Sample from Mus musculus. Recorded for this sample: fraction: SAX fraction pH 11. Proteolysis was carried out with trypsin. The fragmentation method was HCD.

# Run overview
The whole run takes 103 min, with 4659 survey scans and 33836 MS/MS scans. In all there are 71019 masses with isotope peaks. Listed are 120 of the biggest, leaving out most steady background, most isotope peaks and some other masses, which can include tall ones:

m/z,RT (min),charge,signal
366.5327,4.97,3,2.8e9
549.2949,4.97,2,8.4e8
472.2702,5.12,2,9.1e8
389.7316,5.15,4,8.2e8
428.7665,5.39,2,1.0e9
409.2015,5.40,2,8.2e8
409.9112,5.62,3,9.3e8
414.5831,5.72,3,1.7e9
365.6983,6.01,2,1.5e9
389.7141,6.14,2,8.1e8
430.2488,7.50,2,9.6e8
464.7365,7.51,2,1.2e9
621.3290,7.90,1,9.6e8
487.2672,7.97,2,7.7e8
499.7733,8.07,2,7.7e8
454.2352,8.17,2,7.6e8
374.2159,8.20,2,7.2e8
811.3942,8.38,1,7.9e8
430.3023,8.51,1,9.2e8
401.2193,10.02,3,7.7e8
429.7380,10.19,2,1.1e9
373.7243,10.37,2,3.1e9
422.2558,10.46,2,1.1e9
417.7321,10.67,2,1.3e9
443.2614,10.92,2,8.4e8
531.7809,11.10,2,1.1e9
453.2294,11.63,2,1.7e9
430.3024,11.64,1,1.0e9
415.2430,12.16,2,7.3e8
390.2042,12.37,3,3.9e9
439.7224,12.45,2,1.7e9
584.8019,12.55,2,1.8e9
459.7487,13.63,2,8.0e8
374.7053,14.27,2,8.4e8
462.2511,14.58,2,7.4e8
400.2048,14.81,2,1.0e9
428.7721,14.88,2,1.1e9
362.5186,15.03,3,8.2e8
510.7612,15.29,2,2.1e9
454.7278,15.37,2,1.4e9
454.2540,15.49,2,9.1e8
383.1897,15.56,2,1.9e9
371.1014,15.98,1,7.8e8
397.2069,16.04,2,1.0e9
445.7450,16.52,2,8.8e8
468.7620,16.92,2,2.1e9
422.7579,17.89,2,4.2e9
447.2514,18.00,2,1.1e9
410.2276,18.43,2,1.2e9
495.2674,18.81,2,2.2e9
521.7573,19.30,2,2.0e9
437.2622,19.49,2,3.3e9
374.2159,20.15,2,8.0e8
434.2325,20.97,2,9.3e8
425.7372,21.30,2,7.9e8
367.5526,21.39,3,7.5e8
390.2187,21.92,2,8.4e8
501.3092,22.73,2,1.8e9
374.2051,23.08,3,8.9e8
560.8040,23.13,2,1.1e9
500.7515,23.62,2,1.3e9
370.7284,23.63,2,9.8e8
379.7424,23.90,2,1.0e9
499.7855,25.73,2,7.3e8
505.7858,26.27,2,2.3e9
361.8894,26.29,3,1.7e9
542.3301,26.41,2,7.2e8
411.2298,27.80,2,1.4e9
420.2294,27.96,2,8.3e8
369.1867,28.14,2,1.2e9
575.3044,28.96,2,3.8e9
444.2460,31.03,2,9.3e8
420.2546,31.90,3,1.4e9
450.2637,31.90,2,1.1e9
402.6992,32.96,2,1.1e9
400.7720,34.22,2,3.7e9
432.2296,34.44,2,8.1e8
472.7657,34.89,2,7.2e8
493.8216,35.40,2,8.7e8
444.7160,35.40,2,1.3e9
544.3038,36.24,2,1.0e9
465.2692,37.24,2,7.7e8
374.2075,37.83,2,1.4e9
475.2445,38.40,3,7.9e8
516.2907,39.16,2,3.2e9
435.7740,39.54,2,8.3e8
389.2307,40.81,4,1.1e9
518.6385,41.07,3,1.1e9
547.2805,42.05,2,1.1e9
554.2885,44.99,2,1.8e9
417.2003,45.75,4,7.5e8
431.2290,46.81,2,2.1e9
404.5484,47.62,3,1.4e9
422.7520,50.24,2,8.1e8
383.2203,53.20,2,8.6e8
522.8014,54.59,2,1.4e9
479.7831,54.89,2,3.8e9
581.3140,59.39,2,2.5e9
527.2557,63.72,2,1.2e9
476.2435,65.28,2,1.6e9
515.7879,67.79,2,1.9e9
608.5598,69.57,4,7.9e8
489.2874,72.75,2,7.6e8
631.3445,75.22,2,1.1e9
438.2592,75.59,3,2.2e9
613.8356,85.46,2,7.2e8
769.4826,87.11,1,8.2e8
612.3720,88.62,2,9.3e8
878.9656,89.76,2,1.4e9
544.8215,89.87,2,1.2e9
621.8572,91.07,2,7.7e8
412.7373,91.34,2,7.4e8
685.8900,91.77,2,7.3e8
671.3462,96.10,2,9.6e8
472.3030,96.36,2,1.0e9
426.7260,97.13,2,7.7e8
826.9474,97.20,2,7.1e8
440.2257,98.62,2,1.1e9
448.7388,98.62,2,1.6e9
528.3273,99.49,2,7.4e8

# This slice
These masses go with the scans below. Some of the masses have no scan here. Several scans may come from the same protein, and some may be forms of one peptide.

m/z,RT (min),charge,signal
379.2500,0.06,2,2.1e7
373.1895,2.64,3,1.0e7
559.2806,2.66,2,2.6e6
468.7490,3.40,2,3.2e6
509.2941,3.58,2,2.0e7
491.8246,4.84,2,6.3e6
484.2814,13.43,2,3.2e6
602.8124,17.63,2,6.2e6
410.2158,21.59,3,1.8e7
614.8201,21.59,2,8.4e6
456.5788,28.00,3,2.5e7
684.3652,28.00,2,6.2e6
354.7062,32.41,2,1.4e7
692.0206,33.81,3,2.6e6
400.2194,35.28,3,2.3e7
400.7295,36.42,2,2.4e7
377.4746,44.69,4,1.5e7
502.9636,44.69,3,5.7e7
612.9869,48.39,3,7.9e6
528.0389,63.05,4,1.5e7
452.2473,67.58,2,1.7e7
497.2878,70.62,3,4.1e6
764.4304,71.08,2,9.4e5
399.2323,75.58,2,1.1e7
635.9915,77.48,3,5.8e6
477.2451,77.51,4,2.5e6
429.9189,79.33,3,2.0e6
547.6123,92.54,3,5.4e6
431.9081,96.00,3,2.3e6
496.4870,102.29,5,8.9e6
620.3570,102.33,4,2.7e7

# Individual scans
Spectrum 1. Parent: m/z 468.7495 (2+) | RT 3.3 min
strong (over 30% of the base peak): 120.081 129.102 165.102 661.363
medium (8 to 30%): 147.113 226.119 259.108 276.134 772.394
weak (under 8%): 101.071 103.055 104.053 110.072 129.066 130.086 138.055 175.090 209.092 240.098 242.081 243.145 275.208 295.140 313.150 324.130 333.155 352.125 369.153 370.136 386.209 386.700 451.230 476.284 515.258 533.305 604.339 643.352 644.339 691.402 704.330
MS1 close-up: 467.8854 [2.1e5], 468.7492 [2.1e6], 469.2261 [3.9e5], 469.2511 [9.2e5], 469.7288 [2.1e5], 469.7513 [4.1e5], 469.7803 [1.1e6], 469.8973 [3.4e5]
Putative peptide: FQGAGSNKK (0.99)
Protein: Interleukin enhancer-binding factor 3 (Ilf3, Q9Z1X4)
Peak assignments:
ion	m/z
imm Q	101.071
imm F	120.081
int. GA	129.066
y1-H2O	129.102
y1-NH3	130.086
y1	147.113
int. NK	243.145
b2-NH3	259.108
y2	275.208
b2	276.134
b3	333.155
y8-H2O^2	386.209
y8-NH3^2	386.700
y4	476.284
y5	533.305
y6	604.339
y7-H2O	643.352
y7-NH3	644.339
y7	661.363
y8-NH3	772.394

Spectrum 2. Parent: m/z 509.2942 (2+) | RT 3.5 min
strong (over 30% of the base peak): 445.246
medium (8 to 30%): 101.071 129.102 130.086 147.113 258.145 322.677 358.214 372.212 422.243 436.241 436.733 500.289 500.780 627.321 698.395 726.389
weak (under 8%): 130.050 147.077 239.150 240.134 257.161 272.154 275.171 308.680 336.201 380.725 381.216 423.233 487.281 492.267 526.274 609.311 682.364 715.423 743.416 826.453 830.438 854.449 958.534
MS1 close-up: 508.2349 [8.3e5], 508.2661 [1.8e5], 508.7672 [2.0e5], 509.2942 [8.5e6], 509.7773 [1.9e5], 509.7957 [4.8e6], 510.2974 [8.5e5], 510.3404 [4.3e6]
Putative peptide: RRTETVQK (0.99)
Protein: Chloride intracellular channel protein 1 (Clic1, Q9Z1Q5)
Peak assignments:
ion	m/z
imm Q	101.071
y1-H2O	129.102
y1-NH3	130.086
y1	147.113
y2-H2O	257.161
y2-NH3	258.145
b4^2	272.154
y2	275.171
b5^2	322.677
b6^2	372.212
b7^2	436.241
precursor-H2O^2	500.289
precursor-NH3^2	500.780
b4-NH3	526.274
b5-NH3	627.321
a6	715.423
b6-NH3	726.389
b6	743.416
b7-NH3	854.449

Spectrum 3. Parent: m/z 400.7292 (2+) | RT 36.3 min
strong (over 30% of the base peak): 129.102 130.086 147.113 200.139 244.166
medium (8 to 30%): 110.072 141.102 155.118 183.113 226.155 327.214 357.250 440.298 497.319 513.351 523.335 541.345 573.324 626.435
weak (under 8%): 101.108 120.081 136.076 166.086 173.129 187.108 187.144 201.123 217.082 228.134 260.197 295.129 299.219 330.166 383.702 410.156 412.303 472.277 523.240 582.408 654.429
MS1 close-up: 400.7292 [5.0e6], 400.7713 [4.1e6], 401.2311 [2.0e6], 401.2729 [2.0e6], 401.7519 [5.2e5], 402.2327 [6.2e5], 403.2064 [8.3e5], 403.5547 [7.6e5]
Putative peptide: NITDIPK (0.99)
Protein: NADH dehydrogenase [ubiquinone] 1 alpha subcomplex assembly factor 4 (Ndufaf4, Q9D1H6)
Peak assignments:
ion	m/z
imm K	101.108
y1-H2O	129.102
y1-NH3	130.086
y1	147.113
a2	200.139
int. TD	217.082
y2-H2O	226.155
b2	228.134
y2	244.166
int. ITD	330.166
y3	357.250
y4	472.277
y5	573.324
Probably mixed in: RGILTLK/2 at m/z 400.77, with y2 260.197, b3 327.214, b4 440.298, b5 541.345, b6 654.429

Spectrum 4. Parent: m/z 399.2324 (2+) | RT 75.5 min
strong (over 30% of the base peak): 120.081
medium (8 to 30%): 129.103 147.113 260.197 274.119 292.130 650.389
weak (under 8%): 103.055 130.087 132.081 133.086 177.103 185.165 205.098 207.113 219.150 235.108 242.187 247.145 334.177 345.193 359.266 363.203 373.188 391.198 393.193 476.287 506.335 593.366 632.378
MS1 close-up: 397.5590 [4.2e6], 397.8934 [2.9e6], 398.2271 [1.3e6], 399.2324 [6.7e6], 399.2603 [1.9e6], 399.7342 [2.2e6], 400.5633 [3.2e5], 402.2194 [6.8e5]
Putative peptide: FGSFVLK (0.99)
Protein: Uridine 5'-monophosphate synthase (Umps, P13439)
Peak assignments:
ion	m/z
imm F	120.081
y1-H2O	129.103
y1-NH3	130.087
y1	147.113
a2	177.103
b2	205.098
int. SF-CO	207.113
int. FV-CO	219.150
int. SF	235.108
y2-H2O	242.187
int. FV	247.145
y2	260.197
b3-H2O	274.119
b3	292.130
int. SFV	334.177
y3	359.266
int. GSFV	391.198
y4	506.335
y5	593.366
y6-H2O	632.378
y6	650.389

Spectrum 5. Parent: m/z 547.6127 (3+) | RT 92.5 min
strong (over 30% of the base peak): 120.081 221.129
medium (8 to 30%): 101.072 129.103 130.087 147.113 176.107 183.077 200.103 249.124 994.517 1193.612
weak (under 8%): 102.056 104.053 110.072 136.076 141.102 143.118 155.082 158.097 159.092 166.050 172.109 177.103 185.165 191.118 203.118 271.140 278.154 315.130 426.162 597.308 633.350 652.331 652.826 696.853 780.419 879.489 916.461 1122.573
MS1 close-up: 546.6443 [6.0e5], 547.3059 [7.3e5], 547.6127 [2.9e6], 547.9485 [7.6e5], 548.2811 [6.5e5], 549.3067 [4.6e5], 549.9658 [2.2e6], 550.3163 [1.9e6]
Putative peptide: TFAQAQDVFRQAMK (0.99)
Protein: Partitioning defective 3 homolog B (Pard3b, Q9CSB4)
Peak assignments:
ion	m/z
imm Q	101.072
imm M	104.053
imm F	120.081
y1-H2O	129.103
y1-NH3	130.087
y1	147.113
int. AQ-CO	172.109
int. AQ	200.103
a2	221.129
b2	249.124
int. AQA	271.140
y2	278.154
int. AQD	315.130
y10^2	597.308
y5	633.350
y11-H2O^2	652.331
y11-NH3^2	652.826
y12^2	696.853
y6	780.419
y7	879.489
y8	994.517
y9	1122.573
y10	1193.612

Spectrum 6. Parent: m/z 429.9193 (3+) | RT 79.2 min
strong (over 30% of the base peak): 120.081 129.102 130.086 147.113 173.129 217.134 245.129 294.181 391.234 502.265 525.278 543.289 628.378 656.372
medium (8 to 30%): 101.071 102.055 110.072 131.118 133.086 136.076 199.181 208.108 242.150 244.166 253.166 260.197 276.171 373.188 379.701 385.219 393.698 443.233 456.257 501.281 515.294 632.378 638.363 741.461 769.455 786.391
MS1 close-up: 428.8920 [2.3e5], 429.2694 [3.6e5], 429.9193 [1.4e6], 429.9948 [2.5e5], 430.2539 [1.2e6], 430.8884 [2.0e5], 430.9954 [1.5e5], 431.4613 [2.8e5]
Putative peptide: IRDASLLQPFK (0.99)
Protein: NAD kinase (Nadk, P58058)
Peak assignments:
ion	m/z
imm Q	101.071
imm F	120.081
y1-H2O	129.102
y1-NH3	130.086
y1	147.113
int. PF-CO	217.134
int. LQ	242.150
int. PF	245.129
b2-NH3	253.166
y2-H2O	276.171
y2	294.181
int. QPF	373.188
b3	385.219
y3	391.234
b4	456.257
y4-H2O	501.281
y4-NH3	502.265
a5	515.294
b5-H2O	525.278
b5	543.289
a6	628.378
y5	632.378
b6-H2O	638.363
b6	656.372
a7	741.461
b7	769.455

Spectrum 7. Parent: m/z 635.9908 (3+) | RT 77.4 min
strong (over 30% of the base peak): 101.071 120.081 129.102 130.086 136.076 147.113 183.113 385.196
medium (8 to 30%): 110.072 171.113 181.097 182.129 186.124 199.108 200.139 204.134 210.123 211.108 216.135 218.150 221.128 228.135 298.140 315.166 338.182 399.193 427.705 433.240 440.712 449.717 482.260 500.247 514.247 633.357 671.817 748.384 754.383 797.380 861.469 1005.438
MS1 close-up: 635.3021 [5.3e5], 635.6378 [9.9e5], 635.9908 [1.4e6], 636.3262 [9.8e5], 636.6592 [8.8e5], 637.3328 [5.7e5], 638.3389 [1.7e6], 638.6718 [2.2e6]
Putative peptide: GGNFRQHTFIDSLTQGK (0.99)
Protein: Cytochrome P450 20A1 (Cyp20a1, Q8BKE6)
Peak assignments:
ion	m/z
imm Q	101.071
imm H	110.072
imm F	120.081
y1-H2O	129.102
y1-NH3	130.086
y1	147.113
y2-H2O	186.124
y2	204.134
y3-NH3	315.166
b7^2	399.193
y4	433.240
b8-H2O^2	440.712
b8^2	449.717
b5-H2O	514.247
y6	633.357
b12-H2O^2	671.817
y7	748.384
b7	797.380
y8	861.469

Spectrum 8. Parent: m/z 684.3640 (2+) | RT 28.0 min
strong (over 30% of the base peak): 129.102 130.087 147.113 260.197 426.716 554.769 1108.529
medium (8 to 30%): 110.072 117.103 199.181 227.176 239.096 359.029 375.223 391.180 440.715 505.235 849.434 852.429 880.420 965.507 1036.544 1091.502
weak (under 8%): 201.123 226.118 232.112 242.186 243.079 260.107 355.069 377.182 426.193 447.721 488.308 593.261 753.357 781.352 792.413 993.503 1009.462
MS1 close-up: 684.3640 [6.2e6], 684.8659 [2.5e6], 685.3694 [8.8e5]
Putative peptide: VC[Carbamidomethyl]GHRGNVLDIK (0.99)
Protein: Coronin-2A (Coro2a, Q8C0P5)
Peak assignments:
ion	m/z
imm H	110.072
y1-H2O	129.102
y1-NH3	130.087
y1	147.113
a2	232.112
y2-H2O	242.186
b2	260.107
y2	260.197
y3	375.223
b7^2	391.180
b8^2	440.715
y4	488.308
b10^2	554.769
b5-NH3	593.261
a7	753.357
b7	781.352
a8	852.429
b8	880.420
a9	965.507
b9	993.503
b10-NH3	1091.502
b10	1108.529

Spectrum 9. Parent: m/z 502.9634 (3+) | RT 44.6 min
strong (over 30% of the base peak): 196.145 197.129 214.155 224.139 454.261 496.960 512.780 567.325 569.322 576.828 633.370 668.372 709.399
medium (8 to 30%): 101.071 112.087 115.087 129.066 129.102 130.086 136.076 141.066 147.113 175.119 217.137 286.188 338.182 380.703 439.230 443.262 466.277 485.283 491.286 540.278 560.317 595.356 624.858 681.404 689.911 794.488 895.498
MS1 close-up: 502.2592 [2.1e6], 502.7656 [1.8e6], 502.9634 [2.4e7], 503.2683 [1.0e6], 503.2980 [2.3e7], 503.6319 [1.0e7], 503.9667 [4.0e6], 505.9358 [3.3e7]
Putative peptide: QLLTRNLTTYRK (0.99)
Protein: Coronin-2A (Coro2a, Q8C0P5)
Peak assignments:
ion	m/z
a1	101.071
imm R-NH3	112.087
y1-H2O	129.102
y1-NH3	130.086
imm Y	136.076
y1	147.113
a2	214.155
b2-H2O	224.139
y2-NH3	286.188
y3	466.277
int. LTRN	485.283
precursor-H2O^3	496.960
y4	567.325
y9^2	576.828
b5-NH3	595.356
y10-NH3^2	624.858
y10^2	633.370
y5	668.372
y11-NH3^2	681.404
y11^2	689.911
b6-NH3	709.399
y7	895.498

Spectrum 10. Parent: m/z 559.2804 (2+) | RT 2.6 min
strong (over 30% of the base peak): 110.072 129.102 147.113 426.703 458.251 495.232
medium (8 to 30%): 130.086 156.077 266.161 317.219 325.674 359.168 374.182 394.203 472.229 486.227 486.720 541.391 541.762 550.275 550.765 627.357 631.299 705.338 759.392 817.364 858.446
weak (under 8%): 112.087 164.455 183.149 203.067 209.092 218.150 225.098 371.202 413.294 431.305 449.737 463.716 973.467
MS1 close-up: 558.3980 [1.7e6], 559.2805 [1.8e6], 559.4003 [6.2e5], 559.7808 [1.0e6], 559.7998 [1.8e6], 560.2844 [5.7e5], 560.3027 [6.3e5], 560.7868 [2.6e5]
Putative peptide: SDRMTRSHK (0.98)
Protein: Sorting nexin-6 (Snx6, Q6P8X1)
Peak assignments:
ion	m/z
imm H	110.072
imm R-NH3	112.087
y1-H2O	129.102
y1-NH3	130.086
y1	147.113
b2	203.067
y2-H2O	266.161
b3	359.168
y3	371.202
b6^2	374.182
y7-NH3^2	449.737
y7^2	458.251
b8^2	486.227
precursor-H2O^2	550.275
precursor-NH3^2	550.765
y6	759.392
b7-NH3	817.364

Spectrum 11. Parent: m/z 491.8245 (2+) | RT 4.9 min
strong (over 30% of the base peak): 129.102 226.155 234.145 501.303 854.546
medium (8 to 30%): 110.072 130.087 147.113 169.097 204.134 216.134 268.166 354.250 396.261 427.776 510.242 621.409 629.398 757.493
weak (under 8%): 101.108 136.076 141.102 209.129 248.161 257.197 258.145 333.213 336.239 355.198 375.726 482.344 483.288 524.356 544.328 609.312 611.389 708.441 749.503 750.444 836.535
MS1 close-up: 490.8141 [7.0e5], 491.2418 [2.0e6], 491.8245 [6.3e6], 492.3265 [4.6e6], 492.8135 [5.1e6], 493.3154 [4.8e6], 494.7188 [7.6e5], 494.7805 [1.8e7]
Putative peptide: KPKKPAVSK (0.99)
Protein: Histone H1.1 (H1-1, P43275)
Peak assignments:
ion	m/z
a1	101.108
y1-H2O	129.102
y1-NH3	130.087
int. PA-CO	141.102
y1	147.113
int. PA	169.097
b2-NH3	209.129
y2-H2O	216.134
b2	226.155
y2	234.145
int. KK	257.197
int. AVS	258.145
int. PAV	268.166
y3	333.213
b3-H2O	336.239
b3	354.250
int. PAVS	355.198
int. KPAV	396.261
y8^2	427.776
b4	482.344
y5-H2O	483.288
y5	501.303
y6-H2O	611.389
int. PKKPAV	621.409
y6	629.398
b7	749.503
y7	757.493
b8	836.535
y8	854.546

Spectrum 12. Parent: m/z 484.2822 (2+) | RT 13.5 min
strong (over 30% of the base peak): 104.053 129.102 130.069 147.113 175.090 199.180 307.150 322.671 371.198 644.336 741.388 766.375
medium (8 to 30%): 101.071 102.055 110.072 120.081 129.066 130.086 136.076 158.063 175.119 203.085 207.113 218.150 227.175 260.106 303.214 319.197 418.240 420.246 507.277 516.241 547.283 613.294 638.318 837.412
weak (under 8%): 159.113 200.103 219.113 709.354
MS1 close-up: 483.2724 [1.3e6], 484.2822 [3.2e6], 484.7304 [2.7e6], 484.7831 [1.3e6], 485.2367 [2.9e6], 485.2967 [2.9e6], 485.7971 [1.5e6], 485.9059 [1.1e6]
Putative peptide: ILPPEDRK (0.99)
Protein: NADH dehydrogenase [ubiquinone] 1 alpha subcomplex assembly factor 4 (Ndufaf4, Q9D1H6)
Peak assignments:
ion	m/z
imm E	102.055
y1-H2O	129.102
y1-NH3	130.086
y1	147.113
a2	199.180
b2	227.175
y2	303.214
y5^2	322.671
y6^2	371.198
y3	418.240
y4	547.283
y5	644.336
y6	741.388
Probably mixed in: MAGAMSTTAK/2 at m/z 484.73, with b2 203.085, y2 218.150, b3 260.106, y3 319.197, y4 420.246, y5 507.277, y6 638.318, y7 709.354, y8 766.375, y9 837.412

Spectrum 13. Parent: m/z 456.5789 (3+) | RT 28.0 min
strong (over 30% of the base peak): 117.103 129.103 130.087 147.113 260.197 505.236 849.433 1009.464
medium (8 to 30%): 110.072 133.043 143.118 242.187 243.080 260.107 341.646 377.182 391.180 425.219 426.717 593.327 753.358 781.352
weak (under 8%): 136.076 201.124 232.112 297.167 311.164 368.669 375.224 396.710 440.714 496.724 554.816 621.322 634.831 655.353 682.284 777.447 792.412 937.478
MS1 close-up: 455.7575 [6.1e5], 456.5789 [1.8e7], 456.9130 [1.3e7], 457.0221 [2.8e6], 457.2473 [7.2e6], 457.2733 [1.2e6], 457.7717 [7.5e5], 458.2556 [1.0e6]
The same neutral mass as scan 8, at another charge and at about the same time. Shared peaks include that scan's b2, b7, b7^2, b8^2, y1, y2 and y3.
Putative peptide: VC[Carbamidomethyl]GHRGNVLDIK (0.99)
Protein: Coronin-2A (Coro2a, Q8C0P5)
Peak assignments:
ion	m/z
imm H	110.072
y1-H2O	129.103
y1-NH3	130.087
imm C(cam)	133.043
y1	147.113
a2	232.112
y2-H2O	242.187
b2	260.107
y2	260.197
y3	375.224
b7^2	391.180
b8^2	440.714
y10^2	554.816
y11^2	634.831
a7	753.358
b7	781.352

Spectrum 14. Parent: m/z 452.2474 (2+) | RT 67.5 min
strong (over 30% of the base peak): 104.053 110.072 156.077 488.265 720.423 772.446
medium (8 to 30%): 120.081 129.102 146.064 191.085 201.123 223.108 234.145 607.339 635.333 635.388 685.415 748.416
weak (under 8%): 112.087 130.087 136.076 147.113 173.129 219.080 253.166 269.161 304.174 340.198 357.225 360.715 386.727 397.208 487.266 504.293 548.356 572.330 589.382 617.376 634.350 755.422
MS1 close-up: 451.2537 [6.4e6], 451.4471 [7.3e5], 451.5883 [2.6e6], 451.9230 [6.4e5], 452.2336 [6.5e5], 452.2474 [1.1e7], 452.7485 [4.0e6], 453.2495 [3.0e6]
Putative peptide: MSIRFLH (0.99)
Protein: Calcineurin B homologous protein 1 (Chp1, P61022)
Peak assignments:
ion	m/z
imm M	104.053
imm H	110.072
imm R-NH3	112.087
imm F	120.081
y1	156.077
int. SI-CO	173.129
a2	191.085
int. SI	201.123
b2	219.080
y2	269.161
int. SIR	357.225
y6^2	386.727
b4	488.265
int. SIRF	504.293
y4	572.330
a5	607.339
b5	635.333
y5	685.415
a6	720.423
b6	748.416
y6-NH3	755.422
y6	772.446

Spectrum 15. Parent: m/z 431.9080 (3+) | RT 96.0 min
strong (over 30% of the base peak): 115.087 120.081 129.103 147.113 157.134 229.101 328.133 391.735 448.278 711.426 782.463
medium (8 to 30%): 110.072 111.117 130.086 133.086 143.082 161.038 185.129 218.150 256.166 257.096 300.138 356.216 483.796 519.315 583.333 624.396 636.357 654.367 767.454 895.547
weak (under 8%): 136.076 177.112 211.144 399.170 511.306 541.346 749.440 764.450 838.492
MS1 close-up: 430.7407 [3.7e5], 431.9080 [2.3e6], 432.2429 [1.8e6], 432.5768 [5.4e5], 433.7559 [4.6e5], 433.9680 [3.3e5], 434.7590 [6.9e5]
Putative peptide: C[Pyro-carbamidomethyl]LAALASLRHAK (0.75)
Protein: Interleukin enhancer-binding factor 3 (Ilf3, Q9Z1X4), if the peptide is right
Peak assignments:
ion	m/z
imm H	110.072
int. AA-CO	115.087
y1-H2O	129.103
y1-NH3	130.086
int. AA	143.082
y1	147.113
int. LA-CO	157.134
int. LA	185.129
y2	218.150
a2	229.101
int. LAA	256.166
b2	257.096
a3	300.138
b3	328.133
y6^2	356.216
y7^2	391.735
b4	399.170
y8^2	448.278
y9^2	483.796
y4	511.306
y10^2	519.315
y5	624.396
y6	711.426
y7-H2O	764.450
y7	782.463
y8	895.547

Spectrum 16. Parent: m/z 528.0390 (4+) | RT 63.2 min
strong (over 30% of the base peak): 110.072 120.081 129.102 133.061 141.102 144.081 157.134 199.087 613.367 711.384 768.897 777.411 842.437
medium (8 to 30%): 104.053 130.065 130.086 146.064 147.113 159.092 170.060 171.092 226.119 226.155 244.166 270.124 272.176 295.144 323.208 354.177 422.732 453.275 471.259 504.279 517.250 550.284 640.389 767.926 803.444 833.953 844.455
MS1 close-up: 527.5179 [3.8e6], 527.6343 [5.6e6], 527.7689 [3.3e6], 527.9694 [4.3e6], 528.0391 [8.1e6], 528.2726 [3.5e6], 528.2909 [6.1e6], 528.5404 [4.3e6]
Putative peptide: unknown

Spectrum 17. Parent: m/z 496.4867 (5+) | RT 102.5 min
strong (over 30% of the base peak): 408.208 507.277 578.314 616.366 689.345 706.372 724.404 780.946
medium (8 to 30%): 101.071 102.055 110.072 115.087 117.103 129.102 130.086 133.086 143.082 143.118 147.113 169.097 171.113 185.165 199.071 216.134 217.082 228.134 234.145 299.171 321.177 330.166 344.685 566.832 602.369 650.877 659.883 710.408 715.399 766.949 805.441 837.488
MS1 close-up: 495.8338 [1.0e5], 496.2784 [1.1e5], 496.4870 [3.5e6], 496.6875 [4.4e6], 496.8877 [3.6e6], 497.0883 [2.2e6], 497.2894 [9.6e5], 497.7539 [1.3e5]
Putative peptide: AAAPRKKPAGPSVSELIVQAVSSSK (0.99)
Protein: Histone H1.1 (H1-1, P43275)
Peak assignments:
ion	m/z
imm Q	101.071
imm E	102.055
a2	115.087
y1-H2O	129.102
y1-NH3	130.086
b2	143.082
int. AV-CO	143.118
y1	147.113
int. AP	169.097
int. AV	171.113
int. SE-H2O	199.071
y2-H2O	216.134
int. SE	217.082
int. VQ	228.134
y2	234.145
int. VQA	299.171
y3	321.177
int. SEL	330.166
y7-H2O^2	344.685
y4	408.208
y5	507.277
b12^2	566.832
y6	578.314
b13^2	616.366
b14-H2O^2	650.877
b14^2	659.883
y7-NH3	689.345
y7	706.372
b15-H2O^2	715.399
b15^2	724.404
b16^2	780.946
y8	805.441
b17^2	837.488

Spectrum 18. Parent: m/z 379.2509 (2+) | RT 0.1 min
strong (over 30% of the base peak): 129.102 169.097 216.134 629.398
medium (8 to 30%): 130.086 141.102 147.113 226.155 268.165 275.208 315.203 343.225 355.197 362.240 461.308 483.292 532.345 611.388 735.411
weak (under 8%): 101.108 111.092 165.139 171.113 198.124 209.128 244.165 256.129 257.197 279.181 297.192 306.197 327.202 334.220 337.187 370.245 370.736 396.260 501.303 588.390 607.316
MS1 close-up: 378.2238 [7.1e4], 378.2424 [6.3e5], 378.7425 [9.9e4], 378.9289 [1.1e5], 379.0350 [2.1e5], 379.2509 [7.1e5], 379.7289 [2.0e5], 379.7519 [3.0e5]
Putative peptide: KPAVSKK (0.99)
Protein: Histone H1.1 (H1-1, P43275)
Peak assignments:
ion	m/z
a1	101.108
y1-H2O	129.102
y1-NH3	130.086
int. PA-CO	141.102
y1	147.113
int. PA	169.097
int. AV	171.113
int. SK-H2O	198.124
b2-NH3	209.128
int. SK	216.134
b2	226.155
y2-H2O	257.197
int. PAV	268.165
y2	275.208
b3-H2O	279.181
b3	297.192
b6^2	306.197
y6^2	315.203
int. PAVS	355.197
y3	362.240
precursor-H2O^2	370.245
precursor-NH3^2	370.736
b4	396.260
y4	461.308
b5	483.292
y5	532.345
b6	611.388
y6	629.398

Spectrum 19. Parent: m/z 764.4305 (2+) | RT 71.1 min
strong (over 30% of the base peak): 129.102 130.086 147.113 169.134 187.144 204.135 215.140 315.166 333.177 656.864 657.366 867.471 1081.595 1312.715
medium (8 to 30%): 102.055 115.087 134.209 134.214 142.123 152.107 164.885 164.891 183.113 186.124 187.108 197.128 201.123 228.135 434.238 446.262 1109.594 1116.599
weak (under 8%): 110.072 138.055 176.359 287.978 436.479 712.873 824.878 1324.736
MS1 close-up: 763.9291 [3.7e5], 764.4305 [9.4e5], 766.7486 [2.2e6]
Putative peptide: LTPVSARLQDIEGK selected as M+1 (0.90)
Protein: Cytochrome P450 20A1 (Cyp20a1, Q8BKE6)
Peak assignments:
ion	m/z
imm E	102.055
y1-H2O	129.102
y1-NH3	130.086
y1	147.113
y2-H2O	186.124
y2-NH3	187.108
a2	187.144
b2-H2O	197.128
y2	204.135
b2	215.140
y3-H2O	315.166
y3	333.177
y4	446.262
y12^2	656.864
y12^2 iso1	657.366
b10	1081.595
y10	1116.599
y12	1312.715

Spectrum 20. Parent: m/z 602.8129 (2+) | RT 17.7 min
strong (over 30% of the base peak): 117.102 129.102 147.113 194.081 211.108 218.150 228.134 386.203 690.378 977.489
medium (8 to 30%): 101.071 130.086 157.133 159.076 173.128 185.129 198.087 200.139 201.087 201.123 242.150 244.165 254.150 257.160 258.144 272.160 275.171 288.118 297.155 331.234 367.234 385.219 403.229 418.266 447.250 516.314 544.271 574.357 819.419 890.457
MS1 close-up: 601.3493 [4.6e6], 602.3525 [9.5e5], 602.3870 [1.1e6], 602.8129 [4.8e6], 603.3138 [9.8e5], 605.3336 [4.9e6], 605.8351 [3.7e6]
Putative peptide: VQSAESSLQQK (0.99)
Protein: RUN and FYVE domain-containing protein 1 (Rufy1, Q8BIJ7)
Peak assignments:
ion	m/z
imm Q	101.071
y1-H2O	129.102
y1-NH3	130.086
y1	147.113
int. SA	159.076
int. SL-CO	173.128
a2	200.139
int. AE	201.087
int. SL	201.123
b2-NH3	211.108
b2	228.134
int. LQ	242.150
y2-H2O	257.160
y2-NH3	258.144
y2	275.171
int. SAE	288.118
b3-H2O	297.155
y3-H2O	385.219
b4	386.203
y3	403.229
y4	516.314
y10-H2O^2	544.271
y6	690.378
y7	819.419
y8	890.457
y9	977.489

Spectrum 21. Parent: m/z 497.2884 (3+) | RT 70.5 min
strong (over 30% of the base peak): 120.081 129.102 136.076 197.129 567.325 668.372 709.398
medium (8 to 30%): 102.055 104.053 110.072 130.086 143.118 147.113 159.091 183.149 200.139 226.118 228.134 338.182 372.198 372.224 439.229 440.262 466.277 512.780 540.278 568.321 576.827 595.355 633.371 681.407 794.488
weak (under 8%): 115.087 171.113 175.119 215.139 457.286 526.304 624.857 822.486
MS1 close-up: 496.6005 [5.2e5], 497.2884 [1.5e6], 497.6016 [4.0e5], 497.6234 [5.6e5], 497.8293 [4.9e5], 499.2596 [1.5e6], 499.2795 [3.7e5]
Against scan 9, this peptide measures about 17.02 Da lighter. Shared peaks include that scan's y1, y3, y4, y5, y9^2 and y10^2.
Putative peptide: [Gln->pyro-Glu]-QLLTRNLTTYRK (0.99)
Protein: Coronin-2A (Coro2a, Q8C0P5)
Peak assignments:
ion	m/z
y1-H2O	129.102
y1-NH3	130.086
imm Y	136.076
y1	147.113
a2	197.129
int. NL-CO	200.139
int. LT	215.139
int. NL	228.134
int. TRN	372.198
y3	466.277
y8^2	526.304
y4	567.325
y9^2	576.827
b5	595.355
y10-NH3^2	624.857
y10^2	633.371
y5	668.372
a6	681.407
b6	709.398
a7	794.488
b7	822.486

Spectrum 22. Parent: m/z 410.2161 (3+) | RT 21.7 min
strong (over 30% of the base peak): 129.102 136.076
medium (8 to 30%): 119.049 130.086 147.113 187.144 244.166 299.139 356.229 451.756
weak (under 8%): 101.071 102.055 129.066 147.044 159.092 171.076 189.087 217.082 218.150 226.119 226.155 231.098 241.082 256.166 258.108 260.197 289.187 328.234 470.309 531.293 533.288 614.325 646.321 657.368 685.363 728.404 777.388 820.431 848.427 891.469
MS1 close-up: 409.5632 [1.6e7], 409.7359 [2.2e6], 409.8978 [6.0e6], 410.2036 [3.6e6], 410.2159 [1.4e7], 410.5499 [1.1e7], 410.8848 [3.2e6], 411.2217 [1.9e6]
Putative peptide: YYLRESQAAK (0.99)
Protein: Sorting nexin-6 (Snx6, Q6P8X1)
Peak assignments:
ion	m/z
imm Q	101.071
imm E	102.055
y1-H2O	129.102
y1-NH3	130.086
imm Y	136.076
y1	147.113
int. ES-CO	189.087
int. ES	217.082
y2	218.150
y3	289.187
a2	299.139
y8^2	451.756
y9^2	533.288

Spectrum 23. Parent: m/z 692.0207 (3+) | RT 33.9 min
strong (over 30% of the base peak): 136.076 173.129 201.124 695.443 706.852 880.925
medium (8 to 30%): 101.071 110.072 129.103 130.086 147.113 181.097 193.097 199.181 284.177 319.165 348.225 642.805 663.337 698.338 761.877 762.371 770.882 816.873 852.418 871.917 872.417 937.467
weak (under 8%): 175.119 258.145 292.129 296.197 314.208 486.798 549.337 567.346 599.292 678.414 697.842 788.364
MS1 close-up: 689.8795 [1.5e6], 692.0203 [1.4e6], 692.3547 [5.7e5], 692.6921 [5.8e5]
Putative peptide: SLLGYQSGGGSAGEDHVRRK (0.90)
Protein: Cytochrome P450 20A1 (Cyp20a1, Q8BKE6)
Peak assignments:
ion	m/z
imm Q	101.071
imm H	110.072
y1-H2O	129.103
y1-NH3	130.086
imm Y	136.076
y1	147.113
a2	173.129
b2	201.124
int. YQ	292.129
b3-H2O	296.197
b3	314.208
y5^2	348.225
int. HVRR	549.337
y13^2	663.337
y5-NH3	678.414
y5	695.443
y14-H2O^2	697.842
y14-NH3^2	698.338
y14^2	706.852
y15-H2O^2	761.877
y15-NH3^2	762.371
y15^2	770.882
y16^2	852.418
y17-H2O^2	871.917
y17-NH3^2	872.417
y17^2	880.925
y18^2	937.467

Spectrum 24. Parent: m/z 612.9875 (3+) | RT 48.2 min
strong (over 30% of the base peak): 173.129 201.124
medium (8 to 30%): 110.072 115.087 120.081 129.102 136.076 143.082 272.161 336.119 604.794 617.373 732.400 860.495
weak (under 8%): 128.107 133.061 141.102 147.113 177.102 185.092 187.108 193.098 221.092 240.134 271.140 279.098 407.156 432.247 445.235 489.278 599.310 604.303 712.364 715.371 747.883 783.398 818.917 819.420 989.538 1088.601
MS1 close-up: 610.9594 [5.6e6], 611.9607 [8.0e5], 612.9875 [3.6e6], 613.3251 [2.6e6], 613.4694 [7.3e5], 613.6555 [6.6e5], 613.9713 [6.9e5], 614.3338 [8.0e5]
Putative peptide: SLAAAGYDVEKN[Deamidated]NSRIK (0.95)
Protein: Histone H1.1 (H1-1, P43275)
Peak assignments:
ion	m/z
int. AA-CO	115.087
y1-H2O	129.102
imm Y	136.076
int. AA	143.082
y1	147.113
a2	173.129
int. GY-CO	193.098
b2	201.124
int. GY	221.092
int. AAAG	271.140
b3	272.161
int. YD	279.098
int. GYD	336.119
int. AGYD	407.156
y5	617.373
y12^2	712.364
y6-NH3	715.371
y6	732.400
y13^2	747.883
y14^2	783.398
y15^2	818.917
y15^2 iso1	819.420
y7	860.495
y8	989.538
y9	1088.601

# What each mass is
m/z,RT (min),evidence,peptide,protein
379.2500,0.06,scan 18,KPAVSKK,H1-1
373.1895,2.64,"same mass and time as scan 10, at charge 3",SDRMTRSHK,Snx6
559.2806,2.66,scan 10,SDRMTRSHK,Snx6
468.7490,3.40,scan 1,FQGAGSNKK,Ilf3
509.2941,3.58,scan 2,RRTETVQK,Clic1
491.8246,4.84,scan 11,KPKKPAVSK,H1-1
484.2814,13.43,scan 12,ILPPEDRK,Ndufaf4
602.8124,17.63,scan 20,VQSAESSLQQK,Rufy1
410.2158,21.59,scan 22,YYLRESQAAK,Snx6
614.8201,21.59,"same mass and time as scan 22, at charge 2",YYLRESQAAK,Snx6
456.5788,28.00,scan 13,VC[Carbamidomethyl]GHRGNVLDIK,Coro2a
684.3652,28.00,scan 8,VC[Carbamidomethyl]GHRGNVLDIK,Coro2a
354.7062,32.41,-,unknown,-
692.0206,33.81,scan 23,SLLGYQSGGGSAGEDHVRRK,Cyp20a1
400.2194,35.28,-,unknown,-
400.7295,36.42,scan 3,NITDIPK,Ndufaf4
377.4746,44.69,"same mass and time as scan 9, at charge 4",QLLTRNLTTYRK,Coro2a
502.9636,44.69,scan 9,QLLTRNLTTYRK,Coro2a
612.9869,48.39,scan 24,SLAAAGYDVEKN[Deamidated]NSRIK,H1-1
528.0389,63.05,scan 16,unknown,-
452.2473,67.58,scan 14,MSIRFLH,Chp1
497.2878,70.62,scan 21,[Gln->pyro-Glu]-QLLTRNLTTYRK,Coro2a
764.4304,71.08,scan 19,LTPVSARLQDIEGK selected as M+1,Cyp20a1
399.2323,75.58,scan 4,FGSFVLK,Umps
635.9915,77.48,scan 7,GGNFRQHTFIDSLTQGK,Cyp20a1
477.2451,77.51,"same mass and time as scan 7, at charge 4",GGNFRQHTFIDSLTQGK,Cyp20a1
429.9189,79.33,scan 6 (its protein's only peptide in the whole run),IRDASLLQPFK,Nadk (rests on one peptide)
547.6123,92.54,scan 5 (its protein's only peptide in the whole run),TFAQAQDVFRQAMK,Pard3b (rests on one peptide)
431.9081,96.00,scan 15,C[Pyro-carbamidomethyl]LAALASLRHAK (uncertain),"Ilf3, if the peptide is right"
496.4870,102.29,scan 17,AAAPRKKPAGPSVSELIVQAVSSSK,H1-1
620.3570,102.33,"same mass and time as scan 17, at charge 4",AAAPRKKPAGPSVSELIVQAVSSSK,H1-1

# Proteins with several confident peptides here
- Scans 3 and 12: 2 peptides of NADH dehydrogenase [ubiquinone] 1 alpha subcomplex assembly factor 4 (Ndufaf4, Q9D1H6). These scans cover residues 103-109 and 161-168 of its 173 residues.
- Scans 7, 19 and 23: 3 peptides of Cytochrome P450 20A1 (Cyp20a1, Q8BKE6). These scans cover residues 106-125, 244-260 and 339-352 of its 462 residues.
- Scans 8, 9, 13 and 21: 2 peptides of Coronin-2A (Coro2a, Q8C0P5). These scans cover residues 78-89 and 115-126 of its 524 residues.
- Scans 10 and 22: 2 peptides of Sorting nexin-6 (Snx6, Q6P8X1). These scans cover residues 231-239 and 298-307 of its 406 residues.
- Scans 11, 17, 18 and 24: 4 peptides of Histone H1.1 (H1-1, P43275). These scans cover residues 30-54, 67-83 and 152-161 of its 213 residues.